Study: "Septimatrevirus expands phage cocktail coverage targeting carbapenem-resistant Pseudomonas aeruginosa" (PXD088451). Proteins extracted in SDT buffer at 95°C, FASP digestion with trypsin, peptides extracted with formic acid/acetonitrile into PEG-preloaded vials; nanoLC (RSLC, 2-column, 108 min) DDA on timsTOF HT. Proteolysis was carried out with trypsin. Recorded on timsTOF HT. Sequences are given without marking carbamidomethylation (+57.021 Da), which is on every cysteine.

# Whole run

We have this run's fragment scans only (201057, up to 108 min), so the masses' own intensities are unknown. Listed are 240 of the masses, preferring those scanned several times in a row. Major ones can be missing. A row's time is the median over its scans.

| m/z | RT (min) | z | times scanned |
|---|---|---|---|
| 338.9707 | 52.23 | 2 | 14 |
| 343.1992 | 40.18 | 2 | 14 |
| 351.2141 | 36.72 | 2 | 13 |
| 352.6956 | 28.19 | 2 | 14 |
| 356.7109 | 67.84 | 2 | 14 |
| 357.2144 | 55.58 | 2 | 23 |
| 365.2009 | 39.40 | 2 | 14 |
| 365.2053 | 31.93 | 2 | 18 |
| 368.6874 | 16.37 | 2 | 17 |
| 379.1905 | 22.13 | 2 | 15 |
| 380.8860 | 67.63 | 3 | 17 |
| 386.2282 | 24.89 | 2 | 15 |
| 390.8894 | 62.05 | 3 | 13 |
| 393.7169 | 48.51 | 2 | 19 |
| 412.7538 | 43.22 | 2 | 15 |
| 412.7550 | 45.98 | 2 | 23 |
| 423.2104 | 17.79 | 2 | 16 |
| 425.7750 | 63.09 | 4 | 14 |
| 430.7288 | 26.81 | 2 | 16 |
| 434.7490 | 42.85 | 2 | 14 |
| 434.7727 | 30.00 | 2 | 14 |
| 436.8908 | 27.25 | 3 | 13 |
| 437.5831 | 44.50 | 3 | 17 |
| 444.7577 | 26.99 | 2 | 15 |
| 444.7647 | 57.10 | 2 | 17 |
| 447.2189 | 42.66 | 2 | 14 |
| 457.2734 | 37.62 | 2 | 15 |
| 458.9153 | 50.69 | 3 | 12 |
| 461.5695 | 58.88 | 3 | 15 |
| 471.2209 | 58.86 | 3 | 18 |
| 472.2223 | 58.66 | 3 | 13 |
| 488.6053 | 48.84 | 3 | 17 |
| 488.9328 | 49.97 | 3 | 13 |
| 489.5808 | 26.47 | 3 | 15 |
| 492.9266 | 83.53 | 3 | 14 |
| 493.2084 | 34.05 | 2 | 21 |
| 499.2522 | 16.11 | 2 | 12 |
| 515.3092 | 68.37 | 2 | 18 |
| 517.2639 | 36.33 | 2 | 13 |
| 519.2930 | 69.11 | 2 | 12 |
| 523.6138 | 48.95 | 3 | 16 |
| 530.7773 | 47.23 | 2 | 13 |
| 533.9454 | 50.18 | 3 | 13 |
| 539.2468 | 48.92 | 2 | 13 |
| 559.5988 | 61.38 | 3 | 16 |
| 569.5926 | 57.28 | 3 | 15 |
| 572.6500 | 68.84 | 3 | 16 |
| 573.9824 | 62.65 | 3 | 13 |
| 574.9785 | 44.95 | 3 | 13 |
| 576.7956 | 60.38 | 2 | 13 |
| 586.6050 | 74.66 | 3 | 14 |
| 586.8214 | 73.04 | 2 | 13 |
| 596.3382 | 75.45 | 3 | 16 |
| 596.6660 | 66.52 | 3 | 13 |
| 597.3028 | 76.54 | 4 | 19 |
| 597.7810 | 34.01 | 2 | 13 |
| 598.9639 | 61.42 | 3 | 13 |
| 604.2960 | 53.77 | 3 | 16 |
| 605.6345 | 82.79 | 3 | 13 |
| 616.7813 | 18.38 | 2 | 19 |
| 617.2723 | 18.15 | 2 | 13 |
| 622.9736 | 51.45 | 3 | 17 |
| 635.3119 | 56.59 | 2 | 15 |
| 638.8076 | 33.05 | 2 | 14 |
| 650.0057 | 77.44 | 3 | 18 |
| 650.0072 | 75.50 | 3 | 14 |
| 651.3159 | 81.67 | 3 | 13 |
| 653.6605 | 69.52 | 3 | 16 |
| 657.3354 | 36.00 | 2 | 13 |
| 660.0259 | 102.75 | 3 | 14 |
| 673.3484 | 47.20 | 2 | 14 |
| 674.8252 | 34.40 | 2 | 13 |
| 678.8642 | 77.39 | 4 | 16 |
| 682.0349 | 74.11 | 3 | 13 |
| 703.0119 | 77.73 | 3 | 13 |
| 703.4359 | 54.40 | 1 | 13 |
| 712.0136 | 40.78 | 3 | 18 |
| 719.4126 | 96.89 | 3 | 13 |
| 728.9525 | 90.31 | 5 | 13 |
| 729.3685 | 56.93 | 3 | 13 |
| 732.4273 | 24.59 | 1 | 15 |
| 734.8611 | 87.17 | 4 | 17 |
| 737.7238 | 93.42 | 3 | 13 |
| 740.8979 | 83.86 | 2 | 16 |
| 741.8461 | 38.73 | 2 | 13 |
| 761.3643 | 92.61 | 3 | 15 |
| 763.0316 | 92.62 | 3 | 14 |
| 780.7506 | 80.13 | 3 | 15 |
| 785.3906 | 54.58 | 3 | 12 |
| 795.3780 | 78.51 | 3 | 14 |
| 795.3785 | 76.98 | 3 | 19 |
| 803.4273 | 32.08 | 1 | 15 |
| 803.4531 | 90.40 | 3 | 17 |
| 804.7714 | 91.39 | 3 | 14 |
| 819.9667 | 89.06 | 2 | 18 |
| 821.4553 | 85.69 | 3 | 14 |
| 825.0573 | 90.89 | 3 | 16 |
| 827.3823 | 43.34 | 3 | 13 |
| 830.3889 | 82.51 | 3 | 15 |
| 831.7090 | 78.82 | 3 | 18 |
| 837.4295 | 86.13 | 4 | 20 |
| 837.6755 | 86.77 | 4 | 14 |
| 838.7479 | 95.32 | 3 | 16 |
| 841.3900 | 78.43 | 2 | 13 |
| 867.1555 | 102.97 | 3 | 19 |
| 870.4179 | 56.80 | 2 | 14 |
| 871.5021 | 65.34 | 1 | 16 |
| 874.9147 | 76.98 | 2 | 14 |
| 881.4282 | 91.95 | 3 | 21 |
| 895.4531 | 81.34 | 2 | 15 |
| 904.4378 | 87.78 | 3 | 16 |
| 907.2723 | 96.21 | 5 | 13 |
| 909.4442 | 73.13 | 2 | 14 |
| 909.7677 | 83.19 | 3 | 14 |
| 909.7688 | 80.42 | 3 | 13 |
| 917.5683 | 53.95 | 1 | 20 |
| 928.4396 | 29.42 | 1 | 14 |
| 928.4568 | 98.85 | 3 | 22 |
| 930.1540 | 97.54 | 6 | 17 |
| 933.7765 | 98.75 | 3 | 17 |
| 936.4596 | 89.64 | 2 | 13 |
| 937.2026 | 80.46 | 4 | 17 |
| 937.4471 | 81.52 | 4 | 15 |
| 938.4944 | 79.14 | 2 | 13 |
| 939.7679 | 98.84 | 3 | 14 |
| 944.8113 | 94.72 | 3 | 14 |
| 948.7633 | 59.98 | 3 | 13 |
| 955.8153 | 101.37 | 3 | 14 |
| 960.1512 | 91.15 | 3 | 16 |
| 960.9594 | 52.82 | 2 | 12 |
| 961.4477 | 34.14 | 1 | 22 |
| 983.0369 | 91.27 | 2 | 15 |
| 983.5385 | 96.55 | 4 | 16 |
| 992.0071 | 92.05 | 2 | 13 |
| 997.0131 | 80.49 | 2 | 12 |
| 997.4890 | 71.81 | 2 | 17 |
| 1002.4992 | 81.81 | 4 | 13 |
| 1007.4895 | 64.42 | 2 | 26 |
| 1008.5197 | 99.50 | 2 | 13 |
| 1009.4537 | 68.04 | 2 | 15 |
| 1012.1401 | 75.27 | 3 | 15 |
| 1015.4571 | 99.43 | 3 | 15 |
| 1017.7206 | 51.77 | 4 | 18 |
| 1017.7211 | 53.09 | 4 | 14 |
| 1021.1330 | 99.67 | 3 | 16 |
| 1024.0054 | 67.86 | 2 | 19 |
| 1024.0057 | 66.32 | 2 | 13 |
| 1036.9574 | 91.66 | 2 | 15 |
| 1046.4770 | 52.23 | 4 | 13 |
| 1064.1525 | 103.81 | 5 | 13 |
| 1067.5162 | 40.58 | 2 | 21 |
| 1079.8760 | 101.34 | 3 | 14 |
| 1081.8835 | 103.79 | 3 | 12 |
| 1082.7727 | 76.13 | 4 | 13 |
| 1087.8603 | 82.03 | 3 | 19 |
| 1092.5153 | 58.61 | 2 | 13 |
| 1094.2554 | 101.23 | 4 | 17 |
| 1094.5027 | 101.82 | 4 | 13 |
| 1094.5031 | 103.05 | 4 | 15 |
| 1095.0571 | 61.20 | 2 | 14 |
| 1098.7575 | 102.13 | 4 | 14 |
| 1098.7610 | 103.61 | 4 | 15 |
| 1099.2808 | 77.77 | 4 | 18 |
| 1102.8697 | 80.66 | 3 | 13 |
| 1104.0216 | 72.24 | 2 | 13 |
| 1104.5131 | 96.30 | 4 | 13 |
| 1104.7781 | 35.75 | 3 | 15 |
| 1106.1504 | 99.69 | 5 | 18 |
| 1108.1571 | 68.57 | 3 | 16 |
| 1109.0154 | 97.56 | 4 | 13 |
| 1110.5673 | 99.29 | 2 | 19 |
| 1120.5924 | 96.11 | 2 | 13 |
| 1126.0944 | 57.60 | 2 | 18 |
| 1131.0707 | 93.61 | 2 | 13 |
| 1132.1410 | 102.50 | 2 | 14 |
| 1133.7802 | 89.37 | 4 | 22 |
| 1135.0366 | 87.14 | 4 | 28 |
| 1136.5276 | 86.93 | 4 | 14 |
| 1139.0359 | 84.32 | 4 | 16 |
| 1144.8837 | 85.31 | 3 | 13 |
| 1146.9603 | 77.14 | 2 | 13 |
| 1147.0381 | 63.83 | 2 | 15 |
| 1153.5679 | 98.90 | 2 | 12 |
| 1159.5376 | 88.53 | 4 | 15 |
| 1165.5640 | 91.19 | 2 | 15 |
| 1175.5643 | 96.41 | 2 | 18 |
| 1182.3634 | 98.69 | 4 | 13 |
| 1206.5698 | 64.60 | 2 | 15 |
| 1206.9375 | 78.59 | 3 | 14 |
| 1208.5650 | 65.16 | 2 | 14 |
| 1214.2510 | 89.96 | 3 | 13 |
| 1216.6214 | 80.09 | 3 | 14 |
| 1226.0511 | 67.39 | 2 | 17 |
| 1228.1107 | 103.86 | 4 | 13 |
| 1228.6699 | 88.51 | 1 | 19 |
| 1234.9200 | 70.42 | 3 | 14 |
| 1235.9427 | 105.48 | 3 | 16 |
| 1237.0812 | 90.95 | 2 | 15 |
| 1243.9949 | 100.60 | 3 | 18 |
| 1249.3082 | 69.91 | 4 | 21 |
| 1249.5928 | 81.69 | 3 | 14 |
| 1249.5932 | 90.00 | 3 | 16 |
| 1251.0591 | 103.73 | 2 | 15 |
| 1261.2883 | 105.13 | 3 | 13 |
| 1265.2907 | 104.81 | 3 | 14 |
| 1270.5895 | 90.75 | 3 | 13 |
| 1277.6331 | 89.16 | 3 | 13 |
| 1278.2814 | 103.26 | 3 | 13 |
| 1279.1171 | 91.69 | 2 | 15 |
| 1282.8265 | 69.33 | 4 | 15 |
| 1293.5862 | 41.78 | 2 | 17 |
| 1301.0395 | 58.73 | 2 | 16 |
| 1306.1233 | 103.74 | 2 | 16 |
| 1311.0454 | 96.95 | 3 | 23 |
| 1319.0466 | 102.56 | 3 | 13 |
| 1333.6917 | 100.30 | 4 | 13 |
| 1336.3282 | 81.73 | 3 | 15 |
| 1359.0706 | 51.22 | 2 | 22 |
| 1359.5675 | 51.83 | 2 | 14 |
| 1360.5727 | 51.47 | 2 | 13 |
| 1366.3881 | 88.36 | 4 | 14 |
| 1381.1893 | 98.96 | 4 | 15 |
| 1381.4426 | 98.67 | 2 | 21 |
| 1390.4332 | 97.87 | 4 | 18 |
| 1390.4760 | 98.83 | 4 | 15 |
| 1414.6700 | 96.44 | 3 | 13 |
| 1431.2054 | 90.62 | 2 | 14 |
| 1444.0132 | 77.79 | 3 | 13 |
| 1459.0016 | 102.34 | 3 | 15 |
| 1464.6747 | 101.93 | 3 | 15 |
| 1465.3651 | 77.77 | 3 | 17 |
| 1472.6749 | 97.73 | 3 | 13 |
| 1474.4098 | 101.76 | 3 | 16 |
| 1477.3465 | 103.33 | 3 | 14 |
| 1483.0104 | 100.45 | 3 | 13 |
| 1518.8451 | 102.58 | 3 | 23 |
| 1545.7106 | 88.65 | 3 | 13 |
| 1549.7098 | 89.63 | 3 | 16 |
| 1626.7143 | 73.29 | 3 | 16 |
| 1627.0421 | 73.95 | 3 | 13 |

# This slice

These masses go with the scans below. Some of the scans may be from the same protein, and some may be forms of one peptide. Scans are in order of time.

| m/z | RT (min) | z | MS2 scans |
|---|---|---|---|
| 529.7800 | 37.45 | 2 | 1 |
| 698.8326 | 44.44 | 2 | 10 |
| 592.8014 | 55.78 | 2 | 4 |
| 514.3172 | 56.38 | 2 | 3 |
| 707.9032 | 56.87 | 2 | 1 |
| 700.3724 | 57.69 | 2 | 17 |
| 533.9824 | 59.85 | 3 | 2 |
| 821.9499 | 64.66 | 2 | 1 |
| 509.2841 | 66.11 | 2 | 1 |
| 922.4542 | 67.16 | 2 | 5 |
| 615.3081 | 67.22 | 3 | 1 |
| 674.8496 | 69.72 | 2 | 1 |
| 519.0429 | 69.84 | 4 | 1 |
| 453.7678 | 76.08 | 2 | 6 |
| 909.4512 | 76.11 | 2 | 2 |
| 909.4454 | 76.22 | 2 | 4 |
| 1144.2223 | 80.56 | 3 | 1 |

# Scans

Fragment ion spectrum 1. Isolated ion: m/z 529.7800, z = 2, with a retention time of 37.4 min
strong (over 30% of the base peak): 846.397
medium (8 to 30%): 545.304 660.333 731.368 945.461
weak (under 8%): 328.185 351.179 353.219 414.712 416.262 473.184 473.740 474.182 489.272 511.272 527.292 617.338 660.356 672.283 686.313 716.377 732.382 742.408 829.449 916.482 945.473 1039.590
Peaks accounted for:
328.185: b3
416.262: y4
527.292: y5-H2O
545.304: y5
660.333: y6
731.368: y7
846.397: y8
945.461: y9
Match: LVDADEAAVR (secure, 99%)

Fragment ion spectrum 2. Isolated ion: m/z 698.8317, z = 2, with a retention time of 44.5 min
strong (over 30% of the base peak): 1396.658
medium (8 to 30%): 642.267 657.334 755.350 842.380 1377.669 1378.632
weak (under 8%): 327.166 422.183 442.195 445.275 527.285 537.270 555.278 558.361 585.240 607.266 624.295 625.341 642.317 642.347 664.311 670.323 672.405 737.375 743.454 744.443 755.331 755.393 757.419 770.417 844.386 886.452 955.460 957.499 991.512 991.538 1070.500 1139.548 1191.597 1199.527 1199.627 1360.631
Peaks accounted for: none
Match: no peptide assigned

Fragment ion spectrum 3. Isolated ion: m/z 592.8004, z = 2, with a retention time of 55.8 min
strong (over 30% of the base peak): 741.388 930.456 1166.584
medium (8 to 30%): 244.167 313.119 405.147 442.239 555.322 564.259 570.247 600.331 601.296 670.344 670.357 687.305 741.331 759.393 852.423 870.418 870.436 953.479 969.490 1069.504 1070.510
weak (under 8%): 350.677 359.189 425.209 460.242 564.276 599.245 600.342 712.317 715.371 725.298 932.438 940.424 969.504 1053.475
Peaks accounted for: none
Match: none found

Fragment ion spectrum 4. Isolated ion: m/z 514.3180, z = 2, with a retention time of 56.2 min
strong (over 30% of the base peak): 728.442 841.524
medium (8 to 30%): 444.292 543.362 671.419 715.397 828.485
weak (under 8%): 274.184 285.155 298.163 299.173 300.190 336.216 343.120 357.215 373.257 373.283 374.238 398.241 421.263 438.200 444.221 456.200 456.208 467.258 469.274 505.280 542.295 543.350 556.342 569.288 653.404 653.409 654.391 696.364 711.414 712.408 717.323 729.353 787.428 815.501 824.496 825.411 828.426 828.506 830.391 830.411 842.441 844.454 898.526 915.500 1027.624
Peaks accounted for:
274.184: y2
285.155: int(GQV)
299.173: int(LGQ)
300.190: b3
336.216: y6 2+
357.215: b4
373.257: y3
398.241: int(VLGQ)
421.263: y8 2+
444.292: y4
467.258: b5-H2O
543.362: y5
654.391: y6-NH3
671.419: y6
711.414: y7-NH3
728.442: y7
824.496: y8-NH3
841.524: y8
1027.624: prec
Match: SVLGQVAVVR (secure, 99%)

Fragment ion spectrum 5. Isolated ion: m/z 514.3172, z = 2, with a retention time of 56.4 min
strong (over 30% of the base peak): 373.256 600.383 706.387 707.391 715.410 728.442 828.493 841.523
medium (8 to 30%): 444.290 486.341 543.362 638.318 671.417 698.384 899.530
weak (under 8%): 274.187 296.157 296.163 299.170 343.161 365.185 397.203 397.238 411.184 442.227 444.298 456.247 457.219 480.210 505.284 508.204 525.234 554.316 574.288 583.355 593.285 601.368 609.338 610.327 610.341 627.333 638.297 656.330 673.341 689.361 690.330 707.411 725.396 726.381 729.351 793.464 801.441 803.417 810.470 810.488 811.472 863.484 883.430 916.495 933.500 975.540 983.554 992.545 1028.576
The same precursor as scan 4 and at about the same time. Shared peaks include scan 4's y2, y3, y4, y5, y6, y7 and y8.
Peaks accounted for:
274.187: y2
299.170: int(LGQ)
373.256: y3
444.290: y4
543.362: y5
671.417: y6
728.442: y7
841.523: y8
Match: SVLGQVAVVR (secure, 99%)

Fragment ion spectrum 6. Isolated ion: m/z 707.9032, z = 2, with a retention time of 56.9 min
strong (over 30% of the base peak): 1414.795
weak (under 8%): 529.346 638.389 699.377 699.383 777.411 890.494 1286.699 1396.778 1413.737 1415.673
Peaks accounted for:
638.389: b6
699.383: prec-NH3 2+
777.411: y7
890.494: y8
1286.699: y12
1414.795: prec
Match: KPDALIESVSLSR (probable, 90%)

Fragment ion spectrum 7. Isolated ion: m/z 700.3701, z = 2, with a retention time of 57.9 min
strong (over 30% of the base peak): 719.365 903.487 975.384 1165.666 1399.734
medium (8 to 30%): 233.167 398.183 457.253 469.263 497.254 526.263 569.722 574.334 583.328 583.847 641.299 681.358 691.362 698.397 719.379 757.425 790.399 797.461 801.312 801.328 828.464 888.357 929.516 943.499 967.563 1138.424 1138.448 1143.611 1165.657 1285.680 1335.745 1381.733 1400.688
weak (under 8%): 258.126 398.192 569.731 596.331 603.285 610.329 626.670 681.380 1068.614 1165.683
Peaks accounted for:
398.183: b3
497.254: b4
610.329: b5
681.380: b6
691.362: prec-H2O 2+
719.365: y7
790.399: y8
903.487: y9
1285.680: y12
1399.734: prec
Match: NPWVIAPSSTTAR (favoured, 80%); else another sequence or form (outside chance, 20%)
Probably mixed in: AWVDTAVQQNLR (2+), giving y6 757.425, y7 828.464, y8 929.516, y10 1143.611

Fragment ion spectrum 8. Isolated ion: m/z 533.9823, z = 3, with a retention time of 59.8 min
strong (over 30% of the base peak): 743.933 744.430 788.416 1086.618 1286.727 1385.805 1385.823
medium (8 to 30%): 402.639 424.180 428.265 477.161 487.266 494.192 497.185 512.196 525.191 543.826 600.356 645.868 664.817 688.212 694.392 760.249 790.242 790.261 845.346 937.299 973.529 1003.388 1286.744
Peaks accounted for:
487.266: y10 2+
600.356: y12 2+
743.933: y15 2+
744.430: y15 2+ 13C
788.416: y8
973.529: y10
1086.618: y11
1286.727: y13
1385.805: y14
Match: ITVSLLGKPEVTASGK (probable, 90%)

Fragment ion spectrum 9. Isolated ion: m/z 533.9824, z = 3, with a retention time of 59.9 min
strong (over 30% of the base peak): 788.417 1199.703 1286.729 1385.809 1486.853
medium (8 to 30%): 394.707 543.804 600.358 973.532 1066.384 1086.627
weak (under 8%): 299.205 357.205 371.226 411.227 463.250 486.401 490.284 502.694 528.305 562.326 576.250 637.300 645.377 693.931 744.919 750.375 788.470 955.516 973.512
Same precursor as scan 8 and at about the same time. Recurring here: scan 8's y8, y10, y11, y12 2+, y13 and y14.
Peaks accounted for:
394.707: y8 2+
463.250: y5
528.305: prec-NH3 3+
543.804: y11 2+
562.326: y6
600.358: y12 2+
788.417: y8
955.516: y10-H2O
973.532: y10
1086.627: y11
1199.703: y12
1286.729: y13
1385.809: y14
1486.853: y15
Match: ITVSLLGKPEVTASGK (secure, 99%)

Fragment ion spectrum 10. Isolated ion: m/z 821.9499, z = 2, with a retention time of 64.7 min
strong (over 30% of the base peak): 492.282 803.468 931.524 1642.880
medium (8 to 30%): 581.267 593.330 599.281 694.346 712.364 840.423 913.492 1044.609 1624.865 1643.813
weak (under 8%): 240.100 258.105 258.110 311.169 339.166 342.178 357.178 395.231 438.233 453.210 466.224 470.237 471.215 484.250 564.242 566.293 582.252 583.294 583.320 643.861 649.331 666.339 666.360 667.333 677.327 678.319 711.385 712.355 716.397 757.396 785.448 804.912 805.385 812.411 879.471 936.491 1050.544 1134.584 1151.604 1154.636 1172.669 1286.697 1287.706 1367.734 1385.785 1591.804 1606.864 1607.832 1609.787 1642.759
Peaks accounted for:
240.100: b2-H2O
258.110: b2
339.166: b3-H2O
342.178: int(QVN)
357.178: b3
395.231: y3
453.210: b4-H2O
470.237: int(QVNQ)
471.215: b4
484.250: int(NQLQ)
492.282: y4
581.267: b5-H2O
582.252: b5-NH3
593.330: y5
599.281: b5
643.861: y11 2+
694.346: b6-H2O
712.364: b6
785.448: y7-H2O
803.468: y7
840.423: b7
931.524: y8
1044.609: y9
1050.544: b9
1134.584: b10-NH3
1151.604: b10
1172.669: y10
1286.697: y11
1385.785: y12
1642.880: prec
Match: EQVNQLQPLTPTFK (secure, 99%)

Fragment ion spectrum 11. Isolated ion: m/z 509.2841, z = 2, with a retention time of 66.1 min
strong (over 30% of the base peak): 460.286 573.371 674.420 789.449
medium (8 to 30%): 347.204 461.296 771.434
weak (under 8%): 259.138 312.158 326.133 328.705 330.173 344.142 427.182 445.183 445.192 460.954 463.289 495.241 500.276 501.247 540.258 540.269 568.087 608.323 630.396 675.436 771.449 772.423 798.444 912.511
Peaks accounted for:
259.138: y2-NH3
326.133: b3-H2O
328.705: y6-H2O 2+
330.173: y3-NH3
344.142: b3
347.204: y3
427.182: b4-H2O
445.192: b4
460.286: y4
500.276: prec-H2O 2+
540.269: b5-H2O
573.371: y5
674.420: y6
771.434: y7-H2O
772.423: y7-NH3
789.449: y7
Match: DLDTLLATR (secure, 99%)

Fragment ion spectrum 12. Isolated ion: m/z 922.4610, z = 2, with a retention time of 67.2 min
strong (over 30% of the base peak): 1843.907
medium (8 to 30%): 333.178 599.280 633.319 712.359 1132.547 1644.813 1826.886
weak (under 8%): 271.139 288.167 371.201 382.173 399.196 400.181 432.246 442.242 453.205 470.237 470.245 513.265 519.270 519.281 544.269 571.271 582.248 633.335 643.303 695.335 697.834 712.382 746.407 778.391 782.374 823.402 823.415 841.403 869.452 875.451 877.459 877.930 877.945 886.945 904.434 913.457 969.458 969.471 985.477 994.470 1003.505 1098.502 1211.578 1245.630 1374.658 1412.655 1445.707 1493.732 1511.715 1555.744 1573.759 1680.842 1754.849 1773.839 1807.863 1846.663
Peaks accounted for:
271.139: b3
333.178: y3
371.201: a4
382.173: b4-NH3
399.196: b4
400.181: int(AQAE)
432.246: y4
442.242: a5
453.205: b5-NH3
470.237: b5
519.281: y5
582.248: b6-NH3
599.280: b6
633.319: y6
695.335: b7-NH3
712.359: b7
746.407: y7
778.391: y14-H2O 2+
823.402: b8-H2O
841.403: b8
875.451: y8
877.930: b16 2+
886.945: y16 2+
913.457: prec-H2O 2+
969.458: b9
985.477: y9-H2O
1003.505: y9
1098.502: b10
1132.547: y10
1211.578: b11
1245.630: y11
1374.658: y12
1412.655: b13
1445.707: y13
1493.732: b14-H2O
1511.715: b14
1555.744: y14-H2O
1573.759: y14
1644.813: y15
1754.849: b16
1843.907: prec
Match: AQAQAEIEQELNSVKDA (secure, 99%)

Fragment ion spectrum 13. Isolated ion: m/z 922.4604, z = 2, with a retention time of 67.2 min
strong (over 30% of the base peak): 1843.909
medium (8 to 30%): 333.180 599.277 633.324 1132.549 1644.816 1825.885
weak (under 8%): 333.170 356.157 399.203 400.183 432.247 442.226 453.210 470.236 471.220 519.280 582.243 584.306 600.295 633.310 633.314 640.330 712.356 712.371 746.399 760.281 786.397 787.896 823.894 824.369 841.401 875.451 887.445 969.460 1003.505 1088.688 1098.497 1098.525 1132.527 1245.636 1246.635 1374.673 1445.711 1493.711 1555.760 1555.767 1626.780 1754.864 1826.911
The same precursor as scan 12 and at about the same time. The peaks in common include that scan's y7, y8, y9, y10, y11, y12, y13 and y15.
Peaks accounted for:
333.180: y3
399.203: b4
400.183: int(AQAE)
432.247: y4
453.210: b5-NH3
470.236: b5
519.280: y5
582.243: b6-NH3
599.277: b6
633.324: y6
712.356: b7
746.399: y7
824.369: b8-NH3
841.401: b8
875.451: y8
969.460: b9
1003.505: y9
1098.497: b10
1132.549: y10
1245.636: y11
1246.635: y11 13C
1374.673: y12
1445.711: y13
1493.711: b14-H2O
1555.760: y14-H2O
1626.780: y15-H2O
1644.816: y15
1754.864: b16
1843.909: prec
Match: AQAQAEIEQELNSVKDA (secure, 99%)

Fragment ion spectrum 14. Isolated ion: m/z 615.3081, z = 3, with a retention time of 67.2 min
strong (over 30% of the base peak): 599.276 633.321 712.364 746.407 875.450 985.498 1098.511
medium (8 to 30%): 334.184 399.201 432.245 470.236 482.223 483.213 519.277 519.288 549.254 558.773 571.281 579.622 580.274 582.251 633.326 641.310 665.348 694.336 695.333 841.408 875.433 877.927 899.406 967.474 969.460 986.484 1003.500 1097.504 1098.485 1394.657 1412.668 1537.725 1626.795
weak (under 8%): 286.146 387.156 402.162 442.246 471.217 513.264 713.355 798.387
Same neutral mass as scan 13, in a different charge state and at about the same time. Recurring here: that scan's b9, b10, y4, y5, y6, y7, y8 and y9.
Peaks accounted for:
399.201: b4
432.245: y4
470.236: b5
519.277: y5
571.281: a6
582.251: b6-NH3
599.276: b6
633.321: y6
695.333: b7-NH3
712.364: b7
746.407: y7
841.408: b8
875.450: y8
877.927: b16 2+
969.460: b9
985.498: y9-H2O
986.484: y9-NH3
1003.500: y9
1098.511: b10
1394.657: b13-H2O
1412.668: b13
1626.795: y15-H2O
Match: AQAQAEIEQELNSVKDA (secure, 99%)

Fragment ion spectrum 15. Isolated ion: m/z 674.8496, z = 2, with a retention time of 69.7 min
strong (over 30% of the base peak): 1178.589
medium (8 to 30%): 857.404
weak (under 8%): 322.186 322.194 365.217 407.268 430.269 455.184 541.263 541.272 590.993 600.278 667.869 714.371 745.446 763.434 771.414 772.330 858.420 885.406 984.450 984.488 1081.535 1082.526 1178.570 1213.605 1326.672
Peaks accounted for:
322.186: y2
365.217: b4
407.268: int(PPVI)
541.272: y9 2+
600.278: y4
772.330: y6
885.406: y7
984.488: y8
1081.535: y9
1178.589: y10
Match: AVPPVIGDYDFR (secure, 99%)

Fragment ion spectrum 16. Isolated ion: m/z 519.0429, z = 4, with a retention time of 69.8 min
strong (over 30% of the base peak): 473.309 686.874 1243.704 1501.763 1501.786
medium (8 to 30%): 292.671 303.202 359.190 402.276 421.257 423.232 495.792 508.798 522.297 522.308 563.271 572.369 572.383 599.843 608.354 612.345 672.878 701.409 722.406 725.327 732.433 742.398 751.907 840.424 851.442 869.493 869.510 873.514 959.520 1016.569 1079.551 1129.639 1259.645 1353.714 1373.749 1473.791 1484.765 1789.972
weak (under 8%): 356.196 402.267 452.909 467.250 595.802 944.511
Peaks accounted for:
303.202: y3
402.267: y4
423.232: b4
473.309: y5
522.308: b5
572.383: y6
608.354: int(PLHFI)
686.874: b12 2+
701.409: y7
732.433: b7
742.398: b13-H2O 2+
869.493: b8
944.511: y9
1016.569: b9
1129.639: b10
1243.704: b11
1473.791: a13
1484.765: b13-NH3
1501.786: b13
Match: LTAHVPLHFINEEVAVGVK (secure, 99%)

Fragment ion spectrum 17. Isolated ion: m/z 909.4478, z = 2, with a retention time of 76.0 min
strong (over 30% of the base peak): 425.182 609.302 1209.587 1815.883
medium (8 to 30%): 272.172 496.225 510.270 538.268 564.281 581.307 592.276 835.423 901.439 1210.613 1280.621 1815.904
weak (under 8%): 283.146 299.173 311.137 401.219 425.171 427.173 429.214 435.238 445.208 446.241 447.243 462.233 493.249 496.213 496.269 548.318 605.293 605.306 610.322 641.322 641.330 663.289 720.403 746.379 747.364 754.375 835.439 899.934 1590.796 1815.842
Peaks accounted for:
272.172: y2
283.146: a2
299.173: int(NLA)
311.137: b2
425.182: b3
435.238: y3
446.241: int(FNLA)
510.270: a4
538.268: b4
548.318: y4
581.307: a5
592.276: b5-NH3
605.293: y10 2+
609.302: b5
720.403: y6
754.375: y13 2+
835.423: y7
1209.587: y10
1280.621: y11
Match: YFNLAPNYDATLYPR (secure, 99%)

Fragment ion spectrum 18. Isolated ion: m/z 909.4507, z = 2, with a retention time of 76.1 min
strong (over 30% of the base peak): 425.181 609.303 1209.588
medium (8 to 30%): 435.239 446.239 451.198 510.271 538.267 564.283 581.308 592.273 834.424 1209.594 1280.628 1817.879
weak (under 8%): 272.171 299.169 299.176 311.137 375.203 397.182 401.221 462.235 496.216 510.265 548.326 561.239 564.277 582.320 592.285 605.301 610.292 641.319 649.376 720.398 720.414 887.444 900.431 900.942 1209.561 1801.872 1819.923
The same precursor as scan 17 and at about the same time. The peaks in common include that scan's b5, y2, y3, y4, y6, y10, y10 2+ and y11.
Peaks accounted for:
272.171: y2
299.169: int(NLA)
311.137: b2
375.203: int(FNL)
397.182: a3
425.181: b3
435.239: y3
446.239: int(FNLA)
510.271: a4
538.267: b4
548.326: y4
581.308: a5
592.273: b5-NH3
605.301: y10 2+
609.303: b5
649.376: y5
720.398: y6
900.431: prec-H2O 2+
900.942: prec-NH3 2+
1209.588: y10
1280.628: y11
1817.879: prec
Match: YFNLAPNYDATLYPR (secure, 99%)

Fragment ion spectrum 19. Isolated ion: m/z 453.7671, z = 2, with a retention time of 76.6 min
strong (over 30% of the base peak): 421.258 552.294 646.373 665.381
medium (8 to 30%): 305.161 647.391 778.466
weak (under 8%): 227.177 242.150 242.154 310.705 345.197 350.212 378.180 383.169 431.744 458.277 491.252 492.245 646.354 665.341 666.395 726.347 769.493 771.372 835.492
Peaks accounted for:
227.177: int(LL)
242.150: b3
305.161: y2-NH3
421.258: y3
552.294: y4
665.381: y5
778.466: y6
835.492: y7
Match: AGLLMVFR (secure, 99%)

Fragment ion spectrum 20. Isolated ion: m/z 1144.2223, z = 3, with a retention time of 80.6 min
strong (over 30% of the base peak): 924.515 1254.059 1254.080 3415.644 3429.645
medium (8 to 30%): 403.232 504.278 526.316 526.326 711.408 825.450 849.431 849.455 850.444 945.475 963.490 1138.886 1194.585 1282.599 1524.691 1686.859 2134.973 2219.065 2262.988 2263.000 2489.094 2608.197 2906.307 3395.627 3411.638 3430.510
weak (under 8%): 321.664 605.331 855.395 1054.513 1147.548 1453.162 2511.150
Peaks accounted for:
403.232: y3
504.278: y4
526.326: b5
605.331: y5
711.408: b7
825.450: b8
849.455: y7
855.395: y16-NH3 2+
924.515: b9
945.475: y8-H2O
963.490: y8
1194.585: y11
1254.080: y23 2+
1453.162: y27 2+
1524.691: y14
1686.859: b16-H2O
2134.973: y20
2219.065: b21-H2O
2263.000: y21
2489.094: y23-H2O
Match: AEILVGQNVPFQTGSYTTNSEGSSNPFTTVER (probable, 90%)

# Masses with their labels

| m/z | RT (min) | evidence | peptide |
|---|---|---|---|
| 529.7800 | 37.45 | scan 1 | LVDADEAAVR |
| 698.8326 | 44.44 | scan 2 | unlabelled |
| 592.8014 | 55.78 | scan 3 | unlabelled |
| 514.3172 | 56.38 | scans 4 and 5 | SVLGQVAVVR |
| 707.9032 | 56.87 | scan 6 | KPDALIESVSLSR |
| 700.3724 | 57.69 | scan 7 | NPWVIAPSSTTAR (uncertain) |
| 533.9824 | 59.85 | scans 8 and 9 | ITVSLLGKPEVTASGK |
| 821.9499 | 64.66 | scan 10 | EQVNQLQPLTPTFK |
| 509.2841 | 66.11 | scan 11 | DLDTLLATR |
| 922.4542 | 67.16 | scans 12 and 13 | AQAQAEIEQELNSVKDA |
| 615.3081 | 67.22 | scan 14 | AQAQAEIEQELNSVKDA |
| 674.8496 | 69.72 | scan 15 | AVPPVIGDYDFR |
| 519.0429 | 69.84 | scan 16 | LTAHVPLHFINEEVAVGVK |
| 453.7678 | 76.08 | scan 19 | AGLLMVFR |
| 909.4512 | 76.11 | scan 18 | YFNLAPNYDATLYPR |
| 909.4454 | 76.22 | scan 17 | YFNLAPNYDATLYPR |
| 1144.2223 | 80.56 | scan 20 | AEILVGQNVPFQTGSYTTNSEGSSNPFTTVER |